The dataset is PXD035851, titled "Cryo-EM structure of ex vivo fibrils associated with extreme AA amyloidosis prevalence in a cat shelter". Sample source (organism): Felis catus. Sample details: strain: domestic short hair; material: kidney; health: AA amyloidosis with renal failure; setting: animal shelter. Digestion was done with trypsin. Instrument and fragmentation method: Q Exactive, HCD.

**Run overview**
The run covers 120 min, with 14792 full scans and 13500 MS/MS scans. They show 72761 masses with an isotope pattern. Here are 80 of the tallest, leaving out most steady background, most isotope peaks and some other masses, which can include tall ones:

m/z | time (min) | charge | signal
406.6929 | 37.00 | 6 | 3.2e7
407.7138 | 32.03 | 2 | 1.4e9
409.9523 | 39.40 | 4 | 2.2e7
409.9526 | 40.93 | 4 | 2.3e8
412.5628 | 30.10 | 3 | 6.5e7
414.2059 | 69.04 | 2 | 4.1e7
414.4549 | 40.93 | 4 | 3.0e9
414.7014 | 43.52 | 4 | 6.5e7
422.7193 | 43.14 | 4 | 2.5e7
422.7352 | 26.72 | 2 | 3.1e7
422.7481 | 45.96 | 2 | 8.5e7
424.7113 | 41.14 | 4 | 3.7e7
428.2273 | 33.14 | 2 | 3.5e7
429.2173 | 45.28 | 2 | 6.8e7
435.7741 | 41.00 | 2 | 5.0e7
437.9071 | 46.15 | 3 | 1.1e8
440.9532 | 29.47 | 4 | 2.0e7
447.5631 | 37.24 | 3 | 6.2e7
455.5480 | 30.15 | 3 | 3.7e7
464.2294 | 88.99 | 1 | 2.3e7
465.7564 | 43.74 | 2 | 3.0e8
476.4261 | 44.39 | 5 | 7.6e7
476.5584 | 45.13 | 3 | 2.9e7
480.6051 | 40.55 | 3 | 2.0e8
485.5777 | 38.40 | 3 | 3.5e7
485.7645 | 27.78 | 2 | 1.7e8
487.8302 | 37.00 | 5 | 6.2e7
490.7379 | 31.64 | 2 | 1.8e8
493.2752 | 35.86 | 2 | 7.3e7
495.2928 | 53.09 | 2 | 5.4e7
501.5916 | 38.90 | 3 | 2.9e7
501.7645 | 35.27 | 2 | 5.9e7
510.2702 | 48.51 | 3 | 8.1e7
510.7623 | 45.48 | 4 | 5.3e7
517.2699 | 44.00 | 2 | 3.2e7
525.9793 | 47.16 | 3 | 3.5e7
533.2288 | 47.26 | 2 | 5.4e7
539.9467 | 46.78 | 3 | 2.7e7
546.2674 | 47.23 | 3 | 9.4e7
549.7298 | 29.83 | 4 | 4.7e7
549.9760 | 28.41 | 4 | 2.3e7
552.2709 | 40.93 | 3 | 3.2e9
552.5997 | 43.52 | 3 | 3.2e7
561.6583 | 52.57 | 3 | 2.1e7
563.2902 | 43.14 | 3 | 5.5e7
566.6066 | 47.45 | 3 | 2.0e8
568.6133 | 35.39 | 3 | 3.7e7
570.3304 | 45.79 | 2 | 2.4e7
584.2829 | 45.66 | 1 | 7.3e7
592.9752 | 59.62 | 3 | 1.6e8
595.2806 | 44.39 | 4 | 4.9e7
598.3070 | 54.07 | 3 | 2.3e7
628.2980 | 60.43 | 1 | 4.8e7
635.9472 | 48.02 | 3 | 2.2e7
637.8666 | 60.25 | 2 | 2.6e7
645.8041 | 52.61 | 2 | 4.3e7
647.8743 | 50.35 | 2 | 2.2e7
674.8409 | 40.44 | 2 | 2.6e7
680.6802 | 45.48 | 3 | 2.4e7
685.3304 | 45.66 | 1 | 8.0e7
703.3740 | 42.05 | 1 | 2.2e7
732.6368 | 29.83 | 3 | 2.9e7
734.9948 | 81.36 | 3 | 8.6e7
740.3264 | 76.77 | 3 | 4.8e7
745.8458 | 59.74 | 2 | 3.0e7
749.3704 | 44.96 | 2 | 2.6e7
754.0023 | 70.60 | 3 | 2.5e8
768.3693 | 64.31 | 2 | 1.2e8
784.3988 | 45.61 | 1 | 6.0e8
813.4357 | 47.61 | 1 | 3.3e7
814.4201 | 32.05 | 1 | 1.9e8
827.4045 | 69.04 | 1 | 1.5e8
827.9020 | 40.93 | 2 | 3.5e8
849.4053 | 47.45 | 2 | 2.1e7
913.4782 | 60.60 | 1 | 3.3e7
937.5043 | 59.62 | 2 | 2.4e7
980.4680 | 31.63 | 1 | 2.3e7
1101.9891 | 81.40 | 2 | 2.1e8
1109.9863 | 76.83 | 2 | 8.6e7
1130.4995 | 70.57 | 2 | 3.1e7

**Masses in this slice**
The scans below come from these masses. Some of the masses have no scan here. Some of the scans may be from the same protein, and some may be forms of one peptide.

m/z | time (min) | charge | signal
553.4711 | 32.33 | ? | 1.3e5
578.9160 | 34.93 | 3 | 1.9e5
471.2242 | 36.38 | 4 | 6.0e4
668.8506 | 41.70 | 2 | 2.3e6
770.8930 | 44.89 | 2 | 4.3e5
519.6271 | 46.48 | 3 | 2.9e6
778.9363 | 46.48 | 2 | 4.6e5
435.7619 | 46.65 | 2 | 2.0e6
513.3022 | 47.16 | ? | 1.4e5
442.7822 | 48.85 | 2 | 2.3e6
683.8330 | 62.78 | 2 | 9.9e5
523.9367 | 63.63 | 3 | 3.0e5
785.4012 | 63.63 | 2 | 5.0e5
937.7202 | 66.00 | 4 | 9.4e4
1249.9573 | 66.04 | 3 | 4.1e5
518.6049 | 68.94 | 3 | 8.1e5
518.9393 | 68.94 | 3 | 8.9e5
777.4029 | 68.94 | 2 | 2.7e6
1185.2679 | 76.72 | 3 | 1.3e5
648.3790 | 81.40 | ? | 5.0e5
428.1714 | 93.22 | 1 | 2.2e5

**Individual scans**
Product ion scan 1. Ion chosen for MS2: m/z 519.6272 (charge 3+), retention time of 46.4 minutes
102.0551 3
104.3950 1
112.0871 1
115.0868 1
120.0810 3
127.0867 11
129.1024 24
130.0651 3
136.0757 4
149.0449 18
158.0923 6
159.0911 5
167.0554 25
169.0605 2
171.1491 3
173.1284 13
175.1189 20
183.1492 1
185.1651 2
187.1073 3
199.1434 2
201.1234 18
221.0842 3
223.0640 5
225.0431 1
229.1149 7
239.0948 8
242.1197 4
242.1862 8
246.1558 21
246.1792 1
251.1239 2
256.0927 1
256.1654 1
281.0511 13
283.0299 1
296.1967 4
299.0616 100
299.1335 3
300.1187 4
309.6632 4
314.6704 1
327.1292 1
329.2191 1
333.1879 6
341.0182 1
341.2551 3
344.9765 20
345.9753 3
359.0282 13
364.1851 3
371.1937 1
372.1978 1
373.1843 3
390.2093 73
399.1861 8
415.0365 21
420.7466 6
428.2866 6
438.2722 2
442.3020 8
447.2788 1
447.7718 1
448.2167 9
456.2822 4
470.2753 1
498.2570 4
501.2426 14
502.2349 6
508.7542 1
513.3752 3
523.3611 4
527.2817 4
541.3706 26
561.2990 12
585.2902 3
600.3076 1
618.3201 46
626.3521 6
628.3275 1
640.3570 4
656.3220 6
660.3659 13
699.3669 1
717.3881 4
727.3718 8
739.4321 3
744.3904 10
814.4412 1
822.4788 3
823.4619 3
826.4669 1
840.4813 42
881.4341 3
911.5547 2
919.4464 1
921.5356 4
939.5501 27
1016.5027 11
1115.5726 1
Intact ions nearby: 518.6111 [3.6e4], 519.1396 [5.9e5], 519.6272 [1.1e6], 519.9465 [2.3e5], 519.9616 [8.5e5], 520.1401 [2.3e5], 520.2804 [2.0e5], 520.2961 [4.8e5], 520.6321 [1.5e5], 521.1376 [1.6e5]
Likeliest peptide: LSLKVPSDVVEGSAR, 99%
Protein: Pregnancy zone protein-like (PZP, A0ABI7YCX2)
Assigned peaks: 175.1189 is y1; 246.1558 is y2; 333.1879 is y3; 390.2093 is y4; 618.3201 is y6; 309.6632 is y6++; 717.3881 is y7; 919.4464 is y9; 1016.5027 is y10; 508.7542 is y10++; 1115.5726 is y11; 201.1234 is b2; 442.3020 is b4; 541.3706 is b5; 840.4813 is b8; 420.7466 is b8++; 939.5501 is b9; 470.2753 is b9++; 158.0923 is y1-NH3; 372.1978 is y4-H2O; 373.1843 is y4-NH3; 501.2426 is y5-H2O; 251.1239 is y5-H2O++; 600.3076 is y6-H2O; 296.1967 is b3-H2O; 523.3611 is b5-H2O; 822.4788 is b8-H2O; 823.4619 is b8-NH3; 921.5356 is b9-H2O; 173.1284 is a2; 513.3752 is a5; 911.5547 is a9; 171.1491 is int. VV-CO; 199.1434 is int. VV; 242.1862 is int. LK; 300.1187 is int. PSD; 329.2191 is int. SLK; 341.2551 is int. LKV; 399.1861 is int. VPSD; 428.2866 is int. SLKV; 498.2570 is int. PSDVV; 102.0551 is imm. E; 112.0871 is imm. R-NH3

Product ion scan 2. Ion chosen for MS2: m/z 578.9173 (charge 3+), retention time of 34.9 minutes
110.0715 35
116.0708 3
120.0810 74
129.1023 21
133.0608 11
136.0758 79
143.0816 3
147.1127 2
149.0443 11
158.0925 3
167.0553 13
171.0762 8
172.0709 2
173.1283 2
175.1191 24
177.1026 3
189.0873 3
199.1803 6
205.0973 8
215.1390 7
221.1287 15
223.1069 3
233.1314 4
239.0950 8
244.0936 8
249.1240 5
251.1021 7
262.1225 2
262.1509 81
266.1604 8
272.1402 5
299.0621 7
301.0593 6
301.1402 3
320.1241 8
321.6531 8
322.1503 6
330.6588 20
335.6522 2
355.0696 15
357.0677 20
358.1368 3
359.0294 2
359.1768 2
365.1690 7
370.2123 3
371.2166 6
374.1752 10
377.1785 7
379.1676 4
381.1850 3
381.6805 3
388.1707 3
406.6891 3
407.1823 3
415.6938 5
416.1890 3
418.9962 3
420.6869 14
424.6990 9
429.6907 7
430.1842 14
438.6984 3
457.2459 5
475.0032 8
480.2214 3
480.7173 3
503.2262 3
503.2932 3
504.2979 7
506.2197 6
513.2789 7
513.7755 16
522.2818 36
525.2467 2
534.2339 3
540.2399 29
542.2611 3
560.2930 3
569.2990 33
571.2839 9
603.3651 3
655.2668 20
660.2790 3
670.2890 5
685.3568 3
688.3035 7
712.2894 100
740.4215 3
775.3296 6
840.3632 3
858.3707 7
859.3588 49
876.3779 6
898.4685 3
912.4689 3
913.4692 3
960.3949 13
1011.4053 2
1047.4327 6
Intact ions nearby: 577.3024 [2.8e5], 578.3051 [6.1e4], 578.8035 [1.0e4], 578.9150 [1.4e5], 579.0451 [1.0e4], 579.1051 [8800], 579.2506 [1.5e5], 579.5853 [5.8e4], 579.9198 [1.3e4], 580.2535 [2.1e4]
Likeliest peptide: HKDGSYSTFGDYDSR, 99%
Protein: Pregnancy zone protein-like (PZP, A0ABI7YCX2)
Assigned peaks: 175.1191 is y1; 262.1509 is y2; 377.1785 is y3; 540.2399 is y4; 655.2668 is y5; 712.2894 is y6; 859.3588 is y7; 430.1842 is y7++; 960.3949 is y8; 1047.4327 is y9; 266.1604 is b2; 381.1850 is b3; 525.2467 is b5; 688.3035 is b6; 775.3296 is b7; 388.1707 is b7++; 876.3779 is b8; 438.6984 is b8++; 158.0925 is y1-NH3; 670.2890 is b6-H2O; 335.6522 is b6-H2O++; 379.1676 is b7-H2O++; 858.3707 is b8-H2O; 429.6907 is b8-H2O++; 503.2262 is b9-H2O++; 171.0762 is int. ST-H2O; 177.1026 is int. FG-CO; 189.0873 is int. ST; 205.0973 is int. FG; 221.1287 is int. TF-CO; 223.1069 is int. SY-CO; 249.1240 is int. TF; 251.1021 is int. SY; 320.1241 is int. FGD; 110.0715 is imm. H; 120.0810 is imm. F; 136.0758 is imm. Y

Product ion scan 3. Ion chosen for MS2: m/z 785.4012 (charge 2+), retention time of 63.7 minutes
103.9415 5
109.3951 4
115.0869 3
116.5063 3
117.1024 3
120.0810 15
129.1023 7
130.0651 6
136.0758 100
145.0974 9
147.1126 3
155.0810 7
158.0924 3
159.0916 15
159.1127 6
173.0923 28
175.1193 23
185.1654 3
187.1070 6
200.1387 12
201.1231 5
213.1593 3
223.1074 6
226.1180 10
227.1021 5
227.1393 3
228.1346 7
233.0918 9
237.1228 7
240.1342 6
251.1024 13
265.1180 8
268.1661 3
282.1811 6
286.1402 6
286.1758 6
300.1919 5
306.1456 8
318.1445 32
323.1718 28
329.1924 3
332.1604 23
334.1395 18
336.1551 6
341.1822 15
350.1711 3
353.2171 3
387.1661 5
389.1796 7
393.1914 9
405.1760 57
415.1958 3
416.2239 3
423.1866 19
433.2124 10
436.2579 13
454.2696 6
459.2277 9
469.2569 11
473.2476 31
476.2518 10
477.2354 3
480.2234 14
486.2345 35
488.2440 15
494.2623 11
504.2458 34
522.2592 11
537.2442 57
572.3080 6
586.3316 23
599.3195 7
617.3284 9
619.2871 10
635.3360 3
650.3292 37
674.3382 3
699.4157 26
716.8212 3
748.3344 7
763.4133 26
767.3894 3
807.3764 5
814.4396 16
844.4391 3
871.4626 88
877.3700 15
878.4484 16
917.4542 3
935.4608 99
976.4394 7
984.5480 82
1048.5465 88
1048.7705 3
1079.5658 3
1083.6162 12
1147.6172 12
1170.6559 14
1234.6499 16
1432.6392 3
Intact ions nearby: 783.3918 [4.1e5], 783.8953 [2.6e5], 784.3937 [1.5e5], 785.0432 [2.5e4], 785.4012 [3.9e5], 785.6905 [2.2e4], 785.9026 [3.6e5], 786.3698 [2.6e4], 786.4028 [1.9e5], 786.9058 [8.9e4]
Likeliest peptide: ATYSVLGDILGSAM[+15.9949]R, 99%
Protein: Pregnancy zone protein-like (PZP, A0ABI7YCX2)
Assigned peaks: 175.1193 is y1; 393.1914 is y3; 480.2234 is y4; 537.2442 is y5; 650.3292 is y6; 763.4133 is y7; 878.4484 is y8; 935.4608 is y9; 1048.5465 is y10; 1147.6172 is y11; 1234.6499 is y12; 173.0923 is b2; 336.1551 is b3; 423.1866 is b4; 522.2592 is b5; 635.3360 is b6; 158.0924 is y1-NH3; 329.1924 is y3-CH4SO; 416.2239 is y4-CH4SO; 473.2476 is y5-CH4SO; 586.3316 is y6-CH4SO; 699.4157 is y7-CH4SO; 814.4396 is y8-CH4SO; 871.4626 is y9-CH4SO; 917.4542 is y9-H2O; 459.2277 is y9-H2O++; 984.5480 is y10-CH4SO; 1083.6162 is y11-CH4SO; 1170.6559 is y12-CH4SO; 155.0810 is b2-H2O; 318.1445 is b3-H2O; 405.1760 is b4-H2O; 504.2458 is b5-H2O; 617.3284 is b6-H2O; 145.0974 is a2; 494.2623 is a5; 159.1127 is int. SV-CO; 185.1654 is int. VL-CO; 187.1070 is int. SV; 213.1593 is int. VL; 223.1074 is int. YS-CO; 233.0918 is int. YS-H2O; 237.1228 is int. TY-CO; 251.1024 is int. YS; 265.1180 is int. TY; 282.1811 is int. SVL-H2O; 286.1402 is int. LGD; 300.1919 is int. SVL; 332.1604 is int. YSV-H2O; 350.1711 is int. YSV; 136.0758 is imm. Y

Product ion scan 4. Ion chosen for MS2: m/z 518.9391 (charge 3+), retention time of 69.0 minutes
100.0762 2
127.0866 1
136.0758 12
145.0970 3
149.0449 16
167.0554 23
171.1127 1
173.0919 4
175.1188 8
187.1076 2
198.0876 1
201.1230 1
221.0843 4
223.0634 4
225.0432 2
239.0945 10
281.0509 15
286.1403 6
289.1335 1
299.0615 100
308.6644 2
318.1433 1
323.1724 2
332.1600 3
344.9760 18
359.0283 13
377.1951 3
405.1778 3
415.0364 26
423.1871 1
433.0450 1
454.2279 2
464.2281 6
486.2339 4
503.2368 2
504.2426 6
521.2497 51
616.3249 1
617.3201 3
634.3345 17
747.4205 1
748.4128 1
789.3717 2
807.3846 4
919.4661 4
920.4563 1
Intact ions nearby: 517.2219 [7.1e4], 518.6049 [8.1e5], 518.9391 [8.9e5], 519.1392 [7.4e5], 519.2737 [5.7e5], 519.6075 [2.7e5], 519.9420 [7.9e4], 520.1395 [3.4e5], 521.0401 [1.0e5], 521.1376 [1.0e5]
Likeliest peptide: ATYSVLGDILGSAMR isolated at M+1, 99%
Protein: Pregnancy zone protein-like (PZP, A0ABI7YCX2)
Assigned peaks: 175.1188 is y1; 377.1951 is y3; 464.2281 is y4; 521.2497 is y5; 634.3345 is y6; 747.4205 is y7; 919.4661 is y9; 173.0919 is b2; 423.1871 is b4; 807.3846 is b8; 289.1335 is y2-NH3; 503.2368 is y5-H2O; 616.3249 is y6-H2O; 308.6644 is y6-H2O++; 318.1433 is b3-H2O; 405.1778 is b4-H2O; 504.2426 is b5-H2O; 789.3717 is b8-H2O; 145.0970 is a2; 286.1403 is int. LGD; 136.0758 is imm. Y

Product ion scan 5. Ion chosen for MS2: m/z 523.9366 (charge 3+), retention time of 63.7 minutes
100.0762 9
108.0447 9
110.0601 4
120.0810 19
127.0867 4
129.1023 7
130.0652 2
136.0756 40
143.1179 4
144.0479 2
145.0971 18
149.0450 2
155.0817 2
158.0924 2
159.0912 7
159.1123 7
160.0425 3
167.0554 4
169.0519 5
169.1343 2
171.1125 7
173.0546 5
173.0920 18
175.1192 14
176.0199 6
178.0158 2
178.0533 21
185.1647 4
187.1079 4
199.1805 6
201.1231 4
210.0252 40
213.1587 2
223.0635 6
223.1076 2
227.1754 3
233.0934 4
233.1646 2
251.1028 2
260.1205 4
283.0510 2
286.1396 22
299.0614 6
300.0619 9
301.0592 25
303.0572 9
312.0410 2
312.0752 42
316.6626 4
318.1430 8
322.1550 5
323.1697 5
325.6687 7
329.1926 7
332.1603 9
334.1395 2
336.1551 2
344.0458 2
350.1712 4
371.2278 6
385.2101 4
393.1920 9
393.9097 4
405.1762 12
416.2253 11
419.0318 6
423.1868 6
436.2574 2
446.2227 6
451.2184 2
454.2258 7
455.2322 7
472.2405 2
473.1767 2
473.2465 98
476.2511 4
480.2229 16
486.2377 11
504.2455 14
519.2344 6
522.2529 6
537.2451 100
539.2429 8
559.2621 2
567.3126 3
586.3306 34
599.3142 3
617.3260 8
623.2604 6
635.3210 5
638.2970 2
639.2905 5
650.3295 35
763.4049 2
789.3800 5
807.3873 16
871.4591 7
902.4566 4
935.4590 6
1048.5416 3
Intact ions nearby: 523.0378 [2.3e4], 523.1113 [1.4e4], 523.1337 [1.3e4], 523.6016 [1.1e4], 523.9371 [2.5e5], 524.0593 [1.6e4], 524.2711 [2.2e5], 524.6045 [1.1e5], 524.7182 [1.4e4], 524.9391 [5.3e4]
The same neutral mass as scan 3, in a different charge state and at about the same time. Shared peaks include that scan's y1, y3, y4, y5, y6, y7, y9 and y10.
Likeliest peptide: ATYSVLGDILGSAM[+15.9949]R, 99%
Protein: Pregnancy zone protein-like (PZP, A0ABI7YCX2)
Assigned peaks: 175.1192 is y1; 322.1550 is y2; 393.1920 is y3; 480.2229 is y4; 537.2451 is y5; 650.3295 is y6; 325.6687 is y6++; 763.4049 is y7; 935.4590 is y9; 1048.5416 is y10; 173.0920 is b2; 336.1551 is b3; 423.1868 is b4; 522.2529 is b5; 807.3873 is b8; 158.0924 is y1-NH3; 329.1926 is y3-CH4SO; 416.2253 is y4-CH4SO; 473.2465 is y5-CH4SO; 519.2344 is y5-H2O; 260.1205 is y5-H2O++; 586.3306 is y6-CH4SO; 316.6626 is y6-H2O++; 871.4591 is y9-CH4SO; 155.0817 is b2-H2O; 318.1430 is b3-H2O; 405.1762 is b4-H2O; 504.2455 is b5-H2O; 617.3260 is b6-H2O; 789.3800 is b8-H2O; 902.4566 is b9-H2O; 145.0971 is a2; 286.1396 is int. LGD; 332.1603 is int. YSV-H2O; 350.1712 is int. YSV; 371.2278 is int. ILGS; 385.2101 is int. VLGD; 451.2184 is int. TYSV; 136.0756 is imm. Y

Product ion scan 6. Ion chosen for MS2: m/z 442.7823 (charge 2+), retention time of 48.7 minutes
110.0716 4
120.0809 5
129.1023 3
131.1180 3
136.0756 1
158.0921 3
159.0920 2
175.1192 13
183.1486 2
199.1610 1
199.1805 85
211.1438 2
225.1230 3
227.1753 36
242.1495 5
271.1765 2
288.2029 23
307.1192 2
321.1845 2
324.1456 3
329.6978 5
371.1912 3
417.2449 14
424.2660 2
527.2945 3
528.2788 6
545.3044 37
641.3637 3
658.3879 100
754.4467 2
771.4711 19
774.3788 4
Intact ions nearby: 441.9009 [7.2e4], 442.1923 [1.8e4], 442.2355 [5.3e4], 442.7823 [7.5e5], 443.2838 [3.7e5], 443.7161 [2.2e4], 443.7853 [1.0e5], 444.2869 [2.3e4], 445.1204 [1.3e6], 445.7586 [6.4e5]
Likeliest peptide: LLLQEIR, 99%
Protein: Pregnancy zone protein-like (PZP, A0ABI7YCX2)
Assigned peaks: 175.1192 is y1; 288.2029 is y2; 417.2449 is y3; 545.3044 is y4; 658.3879 is y5; 329.6978 is y5++; 771.4711 is y6; 227.1753 is b2; 158.0921 is y1-NH3; 271.1765 is y2-NH3; 527.2945 is y4-H2O; 528.2788 is y4-NH3; 641.3637 is y5-NH3; 321.1845 is y5-NH3++; 754.4467 is y6-NH3; 199.1805 is a2; 242.1495 is int. LQ; 371.1912 is int. LQE

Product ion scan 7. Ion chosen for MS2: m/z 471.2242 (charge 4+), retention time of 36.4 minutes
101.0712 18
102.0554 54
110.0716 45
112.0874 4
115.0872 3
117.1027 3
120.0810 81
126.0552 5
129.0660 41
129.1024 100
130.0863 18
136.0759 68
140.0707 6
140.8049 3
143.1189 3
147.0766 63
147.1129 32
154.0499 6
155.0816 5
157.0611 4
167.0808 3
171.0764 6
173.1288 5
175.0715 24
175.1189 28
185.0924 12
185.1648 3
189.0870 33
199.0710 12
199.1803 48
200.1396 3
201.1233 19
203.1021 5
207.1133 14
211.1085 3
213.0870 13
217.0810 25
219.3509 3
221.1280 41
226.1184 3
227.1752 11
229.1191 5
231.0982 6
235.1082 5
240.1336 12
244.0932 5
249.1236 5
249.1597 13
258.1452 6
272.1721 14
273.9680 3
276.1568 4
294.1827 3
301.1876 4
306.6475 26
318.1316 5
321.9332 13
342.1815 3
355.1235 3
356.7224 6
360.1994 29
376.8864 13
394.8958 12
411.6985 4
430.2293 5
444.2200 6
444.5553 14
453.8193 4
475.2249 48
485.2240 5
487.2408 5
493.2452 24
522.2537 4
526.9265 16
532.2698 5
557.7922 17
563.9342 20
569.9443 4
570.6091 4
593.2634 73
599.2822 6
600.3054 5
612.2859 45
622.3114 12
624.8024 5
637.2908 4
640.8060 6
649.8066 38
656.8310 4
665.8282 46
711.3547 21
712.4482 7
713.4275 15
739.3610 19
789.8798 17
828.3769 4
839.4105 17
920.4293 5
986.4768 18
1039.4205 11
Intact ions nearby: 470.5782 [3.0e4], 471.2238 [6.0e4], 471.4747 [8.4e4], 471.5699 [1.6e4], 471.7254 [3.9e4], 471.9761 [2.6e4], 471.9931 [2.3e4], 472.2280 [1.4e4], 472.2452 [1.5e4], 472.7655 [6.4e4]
Likeliest peptide: SSETFSEKFQVHDANR, 99%
Protein: Pregnancy zone protein-like (PZP, A0ABI7YCX2)
Assigned peaks: 175.1189 is y1; 360.1994 is y3; 475.2249 is y4; 612.2859 is y5; 306.6475 is y5++; 711.3547 is y6; 839.4105 is y7; 986.4768 is y8; 557.7922 is y9++; 622.3114 is y10++; 665.8282 is y11++; 444.2200 is y11+++; 739.3610 is y12++; 493.2452 is y12+++; 789.8798 is y13++; 526.9265 is y13+++; 569.9443 is y14+++; 175.0715 is b2; 411.6985 is y7-NH3++; 485.2240 is y8-NH3++; 656.8310 is y11-H2O++; 157.0611 is b2-H2O; 147.0766 is a2; 318.1316 is int. SET; 101.0712 is imm. Q; 102.0554 is imm. E; 110.0716 is imm. H; 112.0874 is imm. R-NH3; 120.0810 is imm. F

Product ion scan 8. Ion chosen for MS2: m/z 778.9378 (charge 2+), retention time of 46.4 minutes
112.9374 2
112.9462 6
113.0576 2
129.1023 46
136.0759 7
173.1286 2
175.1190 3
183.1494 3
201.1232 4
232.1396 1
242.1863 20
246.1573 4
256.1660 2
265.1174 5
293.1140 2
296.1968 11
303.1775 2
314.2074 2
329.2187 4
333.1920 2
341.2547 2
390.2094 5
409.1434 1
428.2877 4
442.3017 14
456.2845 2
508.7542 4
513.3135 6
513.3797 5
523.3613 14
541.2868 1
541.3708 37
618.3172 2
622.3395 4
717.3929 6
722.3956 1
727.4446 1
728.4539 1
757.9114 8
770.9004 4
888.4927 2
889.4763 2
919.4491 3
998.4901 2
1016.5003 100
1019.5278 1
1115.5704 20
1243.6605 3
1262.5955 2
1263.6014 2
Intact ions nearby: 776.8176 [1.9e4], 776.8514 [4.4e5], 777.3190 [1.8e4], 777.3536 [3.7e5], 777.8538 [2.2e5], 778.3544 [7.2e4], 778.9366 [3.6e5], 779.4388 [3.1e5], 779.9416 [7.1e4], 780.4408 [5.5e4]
Same neutral mass as scan 1, at another charge and at about the same time. The peaks in common include scan 1's y3, y4, y6, y7, y9, y10, y10++ and y11.
Likeliest peptide: LSLKVPSDVVEGSAR, 99%
Protein: Pregnancy zone protein-like (PZP, A0ABI7YCX2)
Assigned peaks: 175.1190 is y1; 246.1573 is y2; 333.1920 is y3; 390.2094 is y4; 618.3172 is y6; 717.3929 is y7; 919.4491 is y9; 1016.5003 is y10; 508.7542 is y10++; 1115.5704 is y11; 1243.6605 is y12; 622.3395 is y12++; 722.3956 is y14++; 201.1232 is b2; 314.2074 is b3; 442.3017 is b4; 541.3708 is b5; 998.4901 is y10-H2O; 296.1968 is b3-H2O; 523.3613 is b5-H2O; 173.1286 is a2; 513.3797 is a5; 242.1863 is int. LK; 329.2187 is int. SLK; 341.2547 is int. LKV; 428.2877 is int. SLKV

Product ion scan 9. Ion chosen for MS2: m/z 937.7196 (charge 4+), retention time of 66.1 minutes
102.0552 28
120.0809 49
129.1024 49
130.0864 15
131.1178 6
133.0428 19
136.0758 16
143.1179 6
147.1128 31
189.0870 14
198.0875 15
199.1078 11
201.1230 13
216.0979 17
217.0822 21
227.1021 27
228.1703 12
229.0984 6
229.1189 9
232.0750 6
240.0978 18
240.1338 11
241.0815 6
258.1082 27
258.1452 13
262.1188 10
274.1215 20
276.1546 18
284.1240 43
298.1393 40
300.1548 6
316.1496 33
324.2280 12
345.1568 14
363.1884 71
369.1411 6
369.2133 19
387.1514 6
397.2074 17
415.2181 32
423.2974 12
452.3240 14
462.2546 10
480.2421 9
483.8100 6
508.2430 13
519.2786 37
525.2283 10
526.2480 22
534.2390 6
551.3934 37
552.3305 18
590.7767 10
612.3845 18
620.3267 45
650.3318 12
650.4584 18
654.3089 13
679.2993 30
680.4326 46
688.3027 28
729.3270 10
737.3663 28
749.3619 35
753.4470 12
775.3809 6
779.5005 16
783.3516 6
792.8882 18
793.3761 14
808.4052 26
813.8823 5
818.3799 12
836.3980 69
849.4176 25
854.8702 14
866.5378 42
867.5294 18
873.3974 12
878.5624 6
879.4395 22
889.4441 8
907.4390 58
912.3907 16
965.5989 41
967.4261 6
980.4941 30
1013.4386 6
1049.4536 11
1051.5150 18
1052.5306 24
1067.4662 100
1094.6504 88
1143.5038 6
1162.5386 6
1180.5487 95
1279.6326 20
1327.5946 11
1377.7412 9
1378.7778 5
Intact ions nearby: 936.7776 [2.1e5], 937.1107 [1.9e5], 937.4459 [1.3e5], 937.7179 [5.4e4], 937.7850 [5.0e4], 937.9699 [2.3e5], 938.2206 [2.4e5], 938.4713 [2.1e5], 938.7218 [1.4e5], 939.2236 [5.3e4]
Likeliest peptide: DTVVKPLLVEPEGIEQEETFNTVLC[+57.0215]ASETGVSEK, 99%
Protein: Pregnancy zone protein-like (PZP, A0ABI7YCX2)
Assigned peaks: 147.1128 is y1; 276.1546 is y2; 363.1884 is y3; 462.2546 is y4; 519.2786 is y5; 620.3267 is y6; 749.3619 is y7; 836.3980 is y8; 907.4390 is y9; 1067.4662 is y10; 534.2390 is y10++; 1180.5487 is y11; 590.7767 is y11++; 1279.6326 is y12; 1327.5946 is y24++; 217.0822 is b2; 316.1496 is b3; 415.2181 is b4; 753.4470 is b7; 866.5378 is b8; 965.5989 is b9; 1094.6504 is b10; 1377.7412 is b13; 129.1024 is y1-H2O; 130.0864 is y1-NH3; 258.1452 is y2-H2O; 818.3799 is y8-H2O; 1049.4536 is y10-H2O; 525.2283 is y10-H2O++; 1162.5386 is y11-H2O; 298.1393 is b3-H2O; 397.2074 is b4-H2O; 189.0870 is a2; 198.0875 is int. NT-H2O; 199.1078 is int. EP-CO; 201.1230 is int. TV; 216.0979 is int. NT; 227.1021 is int. EP; 228.1703 is int. VK; 229.1189 is int. VE; 232.0750 is int. C[+57.0215]A; 240.0978 is int. EQ-H2O; 258.1082 is int. EQ; 262.1188 is int. FN; 274.1215 is int. LC[+57.0215]; 284.1240 is int. PEG; 300.1548 is int. EGI; 324.2280 is int. PLL; 345.1568 is int. LC[+57.0215]A; 369.1411 is int. EQE-H2O; 387.1514 is int. EQE; 423.2974 is int. PLLV; 452.3240 is int. KPLL; 526.2480 is int. PEGIE; 654.3089 is int. PEGIEQ; 102.0552 is imm. E; 120.0809 is imm. F; 133.0428 is imm. C(cam)

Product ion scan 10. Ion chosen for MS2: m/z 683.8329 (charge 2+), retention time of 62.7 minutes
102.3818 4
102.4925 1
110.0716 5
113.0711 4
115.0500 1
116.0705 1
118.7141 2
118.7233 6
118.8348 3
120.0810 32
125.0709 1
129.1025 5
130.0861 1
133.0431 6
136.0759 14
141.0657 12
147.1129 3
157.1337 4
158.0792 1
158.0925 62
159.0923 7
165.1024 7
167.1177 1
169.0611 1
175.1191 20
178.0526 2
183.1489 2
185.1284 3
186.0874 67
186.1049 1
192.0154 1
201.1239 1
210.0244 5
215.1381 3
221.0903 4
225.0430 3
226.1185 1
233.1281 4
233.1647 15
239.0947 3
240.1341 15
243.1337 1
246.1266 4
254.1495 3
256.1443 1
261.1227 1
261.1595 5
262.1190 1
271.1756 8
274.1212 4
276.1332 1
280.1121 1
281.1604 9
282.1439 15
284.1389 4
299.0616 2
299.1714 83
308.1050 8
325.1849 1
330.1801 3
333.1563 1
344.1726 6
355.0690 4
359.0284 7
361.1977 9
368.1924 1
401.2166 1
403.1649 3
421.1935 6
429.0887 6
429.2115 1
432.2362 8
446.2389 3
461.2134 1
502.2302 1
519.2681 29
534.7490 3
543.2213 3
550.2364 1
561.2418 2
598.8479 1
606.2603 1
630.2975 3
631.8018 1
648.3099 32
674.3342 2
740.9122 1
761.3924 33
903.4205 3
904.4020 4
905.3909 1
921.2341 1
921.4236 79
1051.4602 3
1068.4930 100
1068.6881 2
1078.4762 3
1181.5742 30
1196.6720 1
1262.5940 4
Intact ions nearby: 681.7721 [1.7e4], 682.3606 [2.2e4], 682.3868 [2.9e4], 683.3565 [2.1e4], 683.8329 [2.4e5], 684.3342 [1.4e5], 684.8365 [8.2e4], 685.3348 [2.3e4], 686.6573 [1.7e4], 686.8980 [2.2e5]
Likeliest peptide: NALFC[+57.0215]LESAWR, 99%
Protein: Pregnancy zone protein-like (PZP, A0ABI7YCX2)
Assigned peaks: 175.1191 is y1; 361.1977 is y2; 432.2362 is y3; 519.2681 is y4; 648.3099 is y5; 761.3924 is y6; 921.4236 is y7; 461.2134 is y7++; 1068.4930 is y8; 534.7490 is y8++; 1181.5742 is y9; 186.0874 is b2; 299.1714 is b3; 446.2389 is b4; 344.1726 is y2-NH3; 630.2975 is y5-H2O; 903.4205 is y7-H2O; 904.4020 is y7-NH3; 1051.4602 is y8-NH3; 169.0611 is b2-NH3; 281.1604 is b3-H2O; 282.1439 is b3-NH3; 429.2115 is b4-NH3; 158.0925 is a2; 271.1756 is a3; 157.1337 is int. AL-CO; 185.1284 is int. AL; 215.1381 is int. LE-CO; 233.1647 is int. LF-CO; 243.1337 is int. LE; 246.1266 is int. C[+57.0215]L-CO; 261.1595 is int. LF; 274.1212 is int. C[+57.0215]L; 280.1121 is int. FC[+57.0215]-CO; 308.1050 is int. FC[+57.0215]; 403.1649 is int. C[+57.0215]LE; 550.2364 is int. FC[+57.0215]LE; 120.0810 is imm. F; 133.0431 is imm. C(cam); 159.0923 is imm. W

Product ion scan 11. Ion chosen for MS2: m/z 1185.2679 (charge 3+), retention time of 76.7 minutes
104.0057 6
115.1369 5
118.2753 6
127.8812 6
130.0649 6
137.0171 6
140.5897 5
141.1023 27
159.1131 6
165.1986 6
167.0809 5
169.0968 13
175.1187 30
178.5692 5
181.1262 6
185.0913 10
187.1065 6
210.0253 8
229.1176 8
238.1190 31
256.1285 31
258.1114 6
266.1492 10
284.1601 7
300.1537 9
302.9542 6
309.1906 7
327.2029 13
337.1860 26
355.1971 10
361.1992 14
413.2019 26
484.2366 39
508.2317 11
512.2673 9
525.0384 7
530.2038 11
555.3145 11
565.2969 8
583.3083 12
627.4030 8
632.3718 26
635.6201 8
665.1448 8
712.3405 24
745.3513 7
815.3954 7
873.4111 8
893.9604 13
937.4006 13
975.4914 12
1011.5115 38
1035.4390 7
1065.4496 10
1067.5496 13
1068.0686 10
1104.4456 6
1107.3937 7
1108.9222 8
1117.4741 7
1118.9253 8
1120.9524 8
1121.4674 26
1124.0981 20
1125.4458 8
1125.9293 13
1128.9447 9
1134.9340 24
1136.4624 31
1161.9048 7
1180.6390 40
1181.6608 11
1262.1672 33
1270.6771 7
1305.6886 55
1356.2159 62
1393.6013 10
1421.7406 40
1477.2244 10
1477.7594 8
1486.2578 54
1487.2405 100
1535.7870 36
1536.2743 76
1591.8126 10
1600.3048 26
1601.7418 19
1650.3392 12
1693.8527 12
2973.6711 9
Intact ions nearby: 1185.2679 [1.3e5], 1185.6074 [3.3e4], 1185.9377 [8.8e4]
Likeliest peptide: APSVEVEMTSYLLLAYLTARPTPSSEDLSVASR, 90%
Protein: Pregnancy zone protein-like (PZP, A0ABI7YCX2)
Assigned peaks: 175.1187 is y1; 632.3718 is y6; 893.9604 is y17++; 975.4914 is y18++; 1067.5496 is y20++; 1124.0981 is y21++; 1180.6390 is y22++; 1262.1672 is y23++; 1305.6886 is y24++; 1356.2159 is y25++; 1421.7406 is y26++; 1486.2578 is y27++; 1535.7870 is y28++; 1600.3048 is y29++; 169.0968 is b2; 256.1285 is b3; 355.1971 is b4; 484.2366 is b5; 583.3083 is b6; 712.3405 is b7; 1477.7594 is y27-NH3++; 1591.8126 is y29-NH3++; 238.1190 is b3-H2O; 337.1860 is b4-H2O; 565.2969 is b6-H2O; 141.1023 is a2; 327.2029 is a4; 555.3145 is a6; 159.1131 is int. SV-CO; 167.0809 is int. PS-H2O; 185.0913 is int. PS; 187.1065 is int. SV; 229.1176 is int. VE; 266.1492 is int. PSV-H2O; 284.1601 is int. PSV; 413.2019 is int. PSVE; 512.2673 is int. PSVEV

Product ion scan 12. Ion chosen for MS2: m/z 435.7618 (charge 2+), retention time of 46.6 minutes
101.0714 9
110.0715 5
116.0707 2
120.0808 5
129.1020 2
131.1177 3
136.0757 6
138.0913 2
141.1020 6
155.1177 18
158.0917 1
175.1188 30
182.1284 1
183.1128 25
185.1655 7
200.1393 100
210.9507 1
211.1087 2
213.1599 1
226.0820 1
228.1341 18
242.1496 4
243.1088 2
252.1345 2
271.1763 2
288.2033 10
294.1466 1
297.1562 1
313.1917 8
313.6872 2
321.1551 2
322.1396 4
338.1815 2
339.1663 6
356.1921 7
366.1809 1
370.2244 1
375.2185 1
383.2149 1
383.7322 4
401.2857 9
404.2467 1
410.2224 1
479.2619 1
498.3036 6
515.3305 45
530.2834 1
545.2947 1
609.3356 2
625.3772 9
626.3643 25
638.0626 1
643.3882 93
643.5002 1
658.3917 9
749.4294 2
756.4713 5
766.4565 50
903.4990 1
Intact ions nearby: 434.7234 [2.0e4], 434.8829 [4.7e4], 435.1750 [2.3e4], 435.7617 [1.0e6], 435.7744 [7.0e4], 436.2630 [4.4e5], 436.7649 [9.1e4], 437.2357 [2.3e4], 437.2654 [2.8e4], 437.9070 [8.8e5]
Likeliest peptide: NLQNLLR, 50% or NIQNLLR, 50%
These differ only by I and L, which have the same mass.
Protein: Pregnancy zone protein-like (PZP, A0ABI7YCX2)
Assigned peaks (top candidate): 175.1188 is y1; 288.2033 is y2; 401.2857 is y3; 515.3305 is y4; 643.3882 is y5; 756.4713 is y6; 228.1341 is b2; 356.1921 is b3; 158.0917 is y1-NH3; 271.1763 is y2-NH3; 498.3036 is y4-NH3; 626.3643 is y5-NH3; 313.6872 is y5-NH3++; 370.2244 is y6-NH3++; 211.1087 is b2-NH3; 338.1815 is b3-H2O; 339.1663 is b3-NH3; 200.1393 is a2; 242.1496 is int. LQ; 243.1088 is int. QN; 101.0714 is imm. Q

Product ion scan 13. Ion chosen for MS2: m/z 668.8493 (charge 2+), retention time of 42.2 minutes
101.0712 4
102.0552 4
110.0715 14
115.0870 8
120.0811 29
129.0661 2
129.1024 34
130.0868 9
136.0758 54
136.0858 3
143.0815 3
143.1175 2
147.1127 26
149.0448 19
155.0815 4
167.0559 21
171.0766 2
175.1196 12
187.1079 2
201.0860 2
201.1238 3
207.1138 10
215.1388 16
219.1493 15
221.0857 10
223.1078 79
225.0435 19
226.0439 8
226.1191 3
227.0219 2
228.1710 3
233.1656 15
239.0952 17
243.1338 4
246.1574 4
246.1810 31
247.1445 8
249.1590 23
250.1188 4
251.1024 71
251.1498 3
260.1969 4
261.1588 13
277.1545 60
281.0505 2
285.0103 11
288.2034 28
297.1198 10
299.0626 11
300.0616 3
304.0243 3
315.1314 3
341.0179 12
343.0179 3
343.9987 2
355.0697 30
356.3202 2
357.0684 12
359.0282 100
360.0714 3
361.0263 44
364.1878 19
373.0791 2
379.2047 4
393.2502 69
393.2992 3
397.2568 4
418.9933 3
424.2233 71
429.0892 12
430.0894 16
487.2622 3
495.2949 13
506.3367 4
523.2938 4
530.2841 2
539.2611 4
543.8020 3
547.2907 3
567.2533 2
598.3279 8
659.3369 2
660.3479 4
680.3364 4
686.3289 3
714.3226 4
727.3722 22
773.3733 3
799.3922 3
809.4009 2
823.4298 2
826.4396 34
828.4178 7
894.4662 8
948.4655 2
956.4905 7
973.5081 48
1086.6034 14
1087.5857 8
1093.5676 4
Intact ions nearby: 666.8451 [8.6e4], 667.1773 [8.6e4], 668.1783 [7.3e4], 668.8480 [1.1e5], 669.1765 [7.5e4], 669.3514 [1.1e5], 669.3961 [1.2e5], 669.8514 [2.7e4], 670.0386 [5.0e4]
Likeliest peptide: SYIFVENSHIK, 99%
Protein: Pregnancy zone protein-like (PZP, A0ABI7YCX2)
Assigned peaks: 147.1127 is y1; 260.1969 is y2; 397.2568 is y3; 598.3279 is y5; 727.3722 is y6; 826.4396 is y7; 973.5081 is y8; 487.2622 is y8++; 1086.6034 is y9; 543.8020 is y9++; 251.1024 is b2; 364.1878 is b3; 539.2611 is b9++; 129.1024 is y1-H2O; 130.0868 is y1-NH3; 956.4905 is y8-NH3; 223.1078 is a2; 424.2233 is int. YIF; 523.2938 is int. YIFV; 102.0552 is imm. E; 110.0715 is imm. H; 120.0811 is imm. F; 136.0758 is imm. Y

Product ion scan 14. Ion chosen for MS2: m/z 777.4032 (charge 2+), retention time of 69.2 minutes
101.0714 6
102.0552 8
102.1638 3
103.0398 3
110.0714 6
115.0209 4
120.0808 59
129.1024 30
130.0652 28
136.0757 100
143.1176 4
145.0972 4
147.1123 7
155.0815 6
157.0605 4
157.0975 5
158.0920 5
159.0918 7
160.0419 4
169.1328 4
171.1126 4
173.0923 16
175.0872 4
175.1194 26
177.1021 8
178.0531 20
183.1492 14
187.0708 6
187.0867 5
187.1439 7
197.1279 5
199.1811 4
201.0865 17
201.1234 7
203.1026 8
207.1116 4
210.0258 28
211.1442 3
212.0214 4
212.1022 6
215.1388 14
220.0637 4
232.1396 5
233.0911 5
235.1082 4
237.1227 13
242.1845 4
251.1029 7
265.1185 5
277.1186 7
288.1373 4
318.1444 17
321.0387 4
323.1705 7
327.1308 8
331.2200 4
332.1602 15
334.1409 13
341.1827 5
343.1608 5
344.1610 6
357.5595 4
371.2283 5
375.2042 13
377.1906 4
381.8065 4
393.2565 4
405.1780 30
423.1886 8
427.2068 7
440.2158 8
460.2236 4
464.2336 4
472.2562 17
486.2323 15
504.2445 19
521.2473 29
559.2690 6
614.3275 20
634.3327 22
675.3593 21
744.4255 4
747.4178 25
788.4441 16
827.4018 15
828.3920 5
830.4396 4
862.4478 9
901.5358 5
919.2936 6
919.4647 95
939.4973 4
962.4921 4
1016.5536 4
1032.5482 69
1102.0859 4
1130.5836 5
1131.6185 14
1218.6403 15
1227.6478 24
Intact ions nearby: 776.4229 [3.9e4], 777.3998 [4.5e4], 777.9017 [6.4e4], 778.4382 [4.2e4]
Compared with scan 3, this peptide measures about 16.00 Da lighter. Shared peaks include that scan's b2, b4 and y1. Shifted by that mass: that scan's y3 to 377.1906, y4 to 464.2336, y5 to 521.2473, y6 to 634.3327, y7 to 747.4178.
Likeliest peptide: ATYSVLGDILGSAMR, 99%
Protein: Pregnancy zone protein-like (PZP, A0ABI7YCX2)
Assigned peaks: 175.1194 is y1; 377.1906 is y3; 464.2336 is y4; 521.2473 is y5; 634.3327 is y6; 747.4178 is y7; 862.4478 is y8; 919.4647 is y9; 1032.5482 is y10; 1131.6185 is y11; 1218.6403 is y12; 173.0923 is b2; 423.1886 is b4; 158.0920 is y1-NH3; 155.0815 is b2-H2O; 318.1444 is b3-H2O; 405.1780 is b4-H2O; 504.2445 is b5-H2O; 145.0972 is a2; 143.1176 is int. LG-CO; 171.1126 is int. LG; 233.0911 is int. YS-H2O; 237.1227 is int. TY-CO; 251.1029 is int. YS; 265.1185 is int. TY; 371.2283 is int. ILGS; 136.0757 is imm. Y

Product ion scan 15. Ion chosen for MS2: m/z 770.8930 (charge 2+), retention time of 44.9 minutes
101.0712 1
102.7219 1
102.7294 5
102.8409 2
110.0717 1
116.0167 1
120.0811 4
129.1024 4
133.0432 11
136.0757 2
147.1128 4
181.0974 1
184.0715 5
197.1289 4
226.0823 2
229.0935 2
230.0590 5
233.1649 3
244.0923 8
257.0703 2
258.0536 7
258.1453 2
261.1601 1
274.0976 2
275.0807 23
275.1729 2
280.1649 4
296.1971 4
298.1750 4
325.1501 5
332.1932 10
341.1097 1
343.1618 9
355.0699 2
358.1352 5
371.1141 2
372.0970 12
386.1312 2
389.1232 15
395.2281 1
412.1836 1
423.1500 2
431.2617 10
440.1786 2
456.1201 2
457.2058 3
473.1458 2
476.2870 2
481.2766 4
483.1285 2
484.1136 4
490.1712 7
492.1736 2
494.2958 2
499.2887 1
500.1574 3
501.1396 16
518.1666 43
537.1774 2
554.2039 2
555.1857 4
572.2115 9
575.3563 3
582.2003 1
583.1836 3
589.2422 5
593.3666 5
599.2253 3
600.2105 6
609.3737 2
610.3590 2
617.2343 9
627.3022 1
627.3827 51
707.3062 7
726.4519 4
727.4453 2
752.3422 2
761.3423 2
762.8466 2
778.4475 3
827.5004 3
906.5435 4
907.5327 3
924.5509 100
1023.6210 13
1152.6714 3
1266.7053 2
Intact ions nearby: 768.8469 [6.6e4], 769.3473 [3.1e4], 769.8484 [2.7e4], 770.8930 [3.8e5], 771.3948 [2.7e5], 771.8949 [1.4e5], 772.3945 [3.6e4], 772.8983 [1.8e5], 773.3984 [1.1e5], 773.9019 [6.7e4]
Likeliest peptide: C[+57.0215]NNEVPTVPVVGQK, 99%
Protein: Pregnancy zone protein-like (PZP, A0ABI7YCX2)
Assigned peaks: 147.1128 is y1; 275.1729 is y2; 332.1932 is y3; 431.2617 is y4; 627.3827 is y6; 726.4519 is y7; 827.5004 is y8; 924.5509 is y9; 1023.6210 is y10; 1152.6714 is y11; 1266.7053 is y12; 275.0807 is b2; 389.1232 is b3; 518.1666 is b4; 617.2343 is b5; 129.1024 is y1-H2O; 258.1453 is y2-NH3; 610.3590 is y6-NH3; 906.5435 is y9-H2O; 907.5327 is y9-NH3; 257.0703 is b2-H2O; 258.0536 is b2-NH3; 371.1141 is b3-H2O; 372.0970 is b3-NH3; 500.1574 is b4-H2O; 501.1396 is b4-NH3; 599.2253 is b5-H2O; 600.2105 is b5-NH3; 133.0432 is a1; 490.1712 is a4; 589.2422 is a5; 197.1289 is int. VP; 226.0823 is int. NE-H2O; 229.0935 is int. NN; 244.0923 is int. NE; 280.1649 is int. VPT-H2O; 296.1971 is int. VPV; 298.1750 is int. VPT; 325.1501 is int. NEV-H2O; 343.1618 is int. NEV; 358.1352 is int. NNE; 395.2281 is int. PTVP; 457.2058 is int. NNEV; 481.2766 is int. PVVGQ; 494.2958 is int. PTVPV; 593.3666 is int. PTVPVV; 101.0712 is imm. Q

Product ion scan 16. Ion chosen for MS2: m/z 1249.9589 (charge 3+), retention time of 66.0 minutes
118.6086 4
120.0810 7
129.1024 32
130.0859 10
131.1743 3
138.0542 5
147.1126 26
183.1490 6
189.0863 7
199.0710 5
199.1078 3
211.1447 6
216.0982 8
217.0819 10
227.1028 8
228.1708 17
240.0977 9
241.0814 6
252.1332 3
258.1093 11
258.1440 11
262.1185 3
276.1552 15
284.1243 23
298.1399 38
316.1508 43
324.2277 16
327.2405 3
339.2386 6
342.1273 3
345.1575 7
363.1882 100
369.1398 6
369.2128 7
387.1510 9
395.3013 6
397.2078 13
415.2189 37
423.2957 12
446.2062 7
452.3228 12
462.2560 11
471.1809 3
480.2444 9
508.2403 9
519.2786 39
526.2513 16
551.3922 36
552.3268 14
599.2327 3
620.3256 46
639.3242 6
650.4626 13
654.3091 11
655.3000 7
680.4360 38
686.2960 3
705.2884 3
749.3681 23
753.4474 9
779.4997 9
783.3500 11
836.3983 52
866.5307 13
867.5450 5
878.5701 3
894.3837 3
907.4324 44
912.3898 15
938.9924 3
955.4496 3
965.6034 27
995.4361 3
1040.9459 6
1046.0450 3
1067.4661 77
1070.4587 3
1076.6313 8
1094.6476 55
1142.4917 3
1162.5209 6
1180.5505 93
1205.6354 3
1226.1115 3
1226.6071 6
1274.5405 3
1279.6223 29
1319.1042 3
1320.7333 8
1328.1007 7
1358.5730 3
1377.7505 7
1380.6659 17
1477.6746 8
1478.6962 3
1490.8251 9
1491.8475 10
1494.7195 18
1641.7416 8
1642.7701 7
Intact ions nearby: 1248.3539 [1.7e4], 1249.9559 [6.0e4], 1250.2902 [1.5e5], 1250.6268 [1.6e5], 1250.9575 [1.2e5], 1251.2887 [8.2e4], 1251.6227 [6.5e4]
Same neutral mass as scan 9, in a different charge state and at about the same time. Recurring here: that scan's y5, y6, y7, y8, y9, y10, y11 and y12.
Likeliest peptide: DTVVKPLLVEPEGIEQEETFNTVLC[+57.0215]ASETGVSEK, 99%
Protein: Pregnancy zone protein-like (PZP, A0ABI7YCX2)
Assigned peaks: 147.1126 is y1; 276.1552 is y2; 363.1882 is y3; 462.2560 is y4; 519.2786 is y5; 620.3256 is y6; 749.3681 is y7; 836.3983 is y8; 907.4324 is y9; 1067.4661 is y10; 1180.5505 is y11; 1279.6223 is y12; 1380.6659 is y13; 1494.7195 is y14; 217.0819 is b2; 316.1508 is b3; 415.2189 is b4; 753.4474 is b7; 866.5307 is b8; 965.6034 is b9; 1094.6476 is b10; 1320.7333 is b12; 1377.7505 is b13; 1490.8251 is b14; 938.9924 is b17++; 129.1024 is y1-H2O; 130.0859 is y1-NH3; 258.1440 is y2-H2O; 1477.6746 is y14-NH3; 1319.1042 is y24-NH3++; 199.0710 is b2-H2O; 298.1399 is b3-H2O; 397.2078 is b4-H2O; 1076.6313 is b10-H2O; 1226.1115 is b22-H2O++; 1226.6071 is b22-NH3++; 189.0863 is a2; 183.1490 is int. PL-CO; 199.1078 is int. EP-CO; 211.1447 is int. PL; 216.0982 is int. NT; 227.1028 is int. EP; 228.1708 is int. VK; 240.0977 is int. EQ-H2O; 258.1093 is int. EQ; 262.1185 is int. FN; 284.1243 is int. PEG; 324.2277 is int. PLL; 327.2405 is int. VVK; 339.2386 is int. KPL; 345.1575 is int. LC[+57.0215]A; 369.1398 is int. EQE-H2O; 387.1510 is int. EQE; 423.2957 is int. PLLV; 452.3228 is int. KPLL; 526.2513 is int. PEGIE; 654.3091 is int. PEGIEQ; 120.0810 is imm. F

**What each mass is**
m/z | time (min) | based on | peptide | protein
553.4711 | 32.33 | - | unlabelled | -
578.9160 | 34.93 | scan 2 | HKDGSYSTFGDYDSR | PZP
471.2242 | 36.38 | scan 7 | SSETFSEKFQVHDANR | PZP
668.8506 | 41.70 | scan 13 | SYIFVENSHIK | PZP
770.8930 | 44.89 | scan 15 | C[+57.0215]NNEVPTVPVVGQK | PZP
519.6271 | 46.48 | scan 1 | LSLKVPSDVVEGSAR | PZP
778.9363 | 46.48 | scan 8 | LSLKVPSDVVEGSAR | PZP
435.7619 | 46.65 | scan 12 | NLQNLLR (I or L uncertain) | PZP
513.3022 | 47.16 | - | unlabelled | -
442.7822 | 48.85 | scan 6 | LLLQEIR | PZP
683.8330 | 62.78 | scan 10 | NALFC[+57.0215]LESAWR | PZP
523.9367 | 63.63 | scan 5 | ATYSVLGDILGSAM[+15.9949]R | PZP
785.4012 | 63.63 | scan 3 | ATYSVLGDILGSAM[+15.9949]R | PZP
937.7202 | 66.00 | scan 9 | DTVVKPLLVEPEGIEQEETFNTVLC[+57.0215]ASETGVSEK | PZP
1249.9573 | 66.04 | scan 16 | DTVVKPLLVEPEGIEQEETFNTVLC[+57.0215]ASETGVSEK | PZP
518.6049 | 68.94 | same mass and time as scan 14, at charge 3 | ATYSVLGDILGSAMR | PZP
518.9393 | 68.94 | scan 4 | ATYSVLGDILGSAMR isolated at M+1 | PZP
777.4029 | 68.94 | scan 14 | ATYSVLGDILGSAMR | PZP
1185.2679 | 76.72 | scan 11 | APSVEVEMTSYLLLAYLTARPTPSSEDLSVASR | PZP
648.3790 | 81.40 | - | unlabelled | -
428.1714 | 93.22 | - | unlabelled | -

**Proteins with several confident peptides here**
- Scans 1, 2, 3, 4, 5, 6, 7, 8, 9, 10, 11, 12, 13, 14, 15 and 16: 11 peptides of Pregnancy zone protein-like (PZP, A0ABI7YCX2). These scans cover residues 890-974, 1027-1041, 1061-1071, 1130-1140, 1209-1241 and 1290-1312 of its 1485 residues.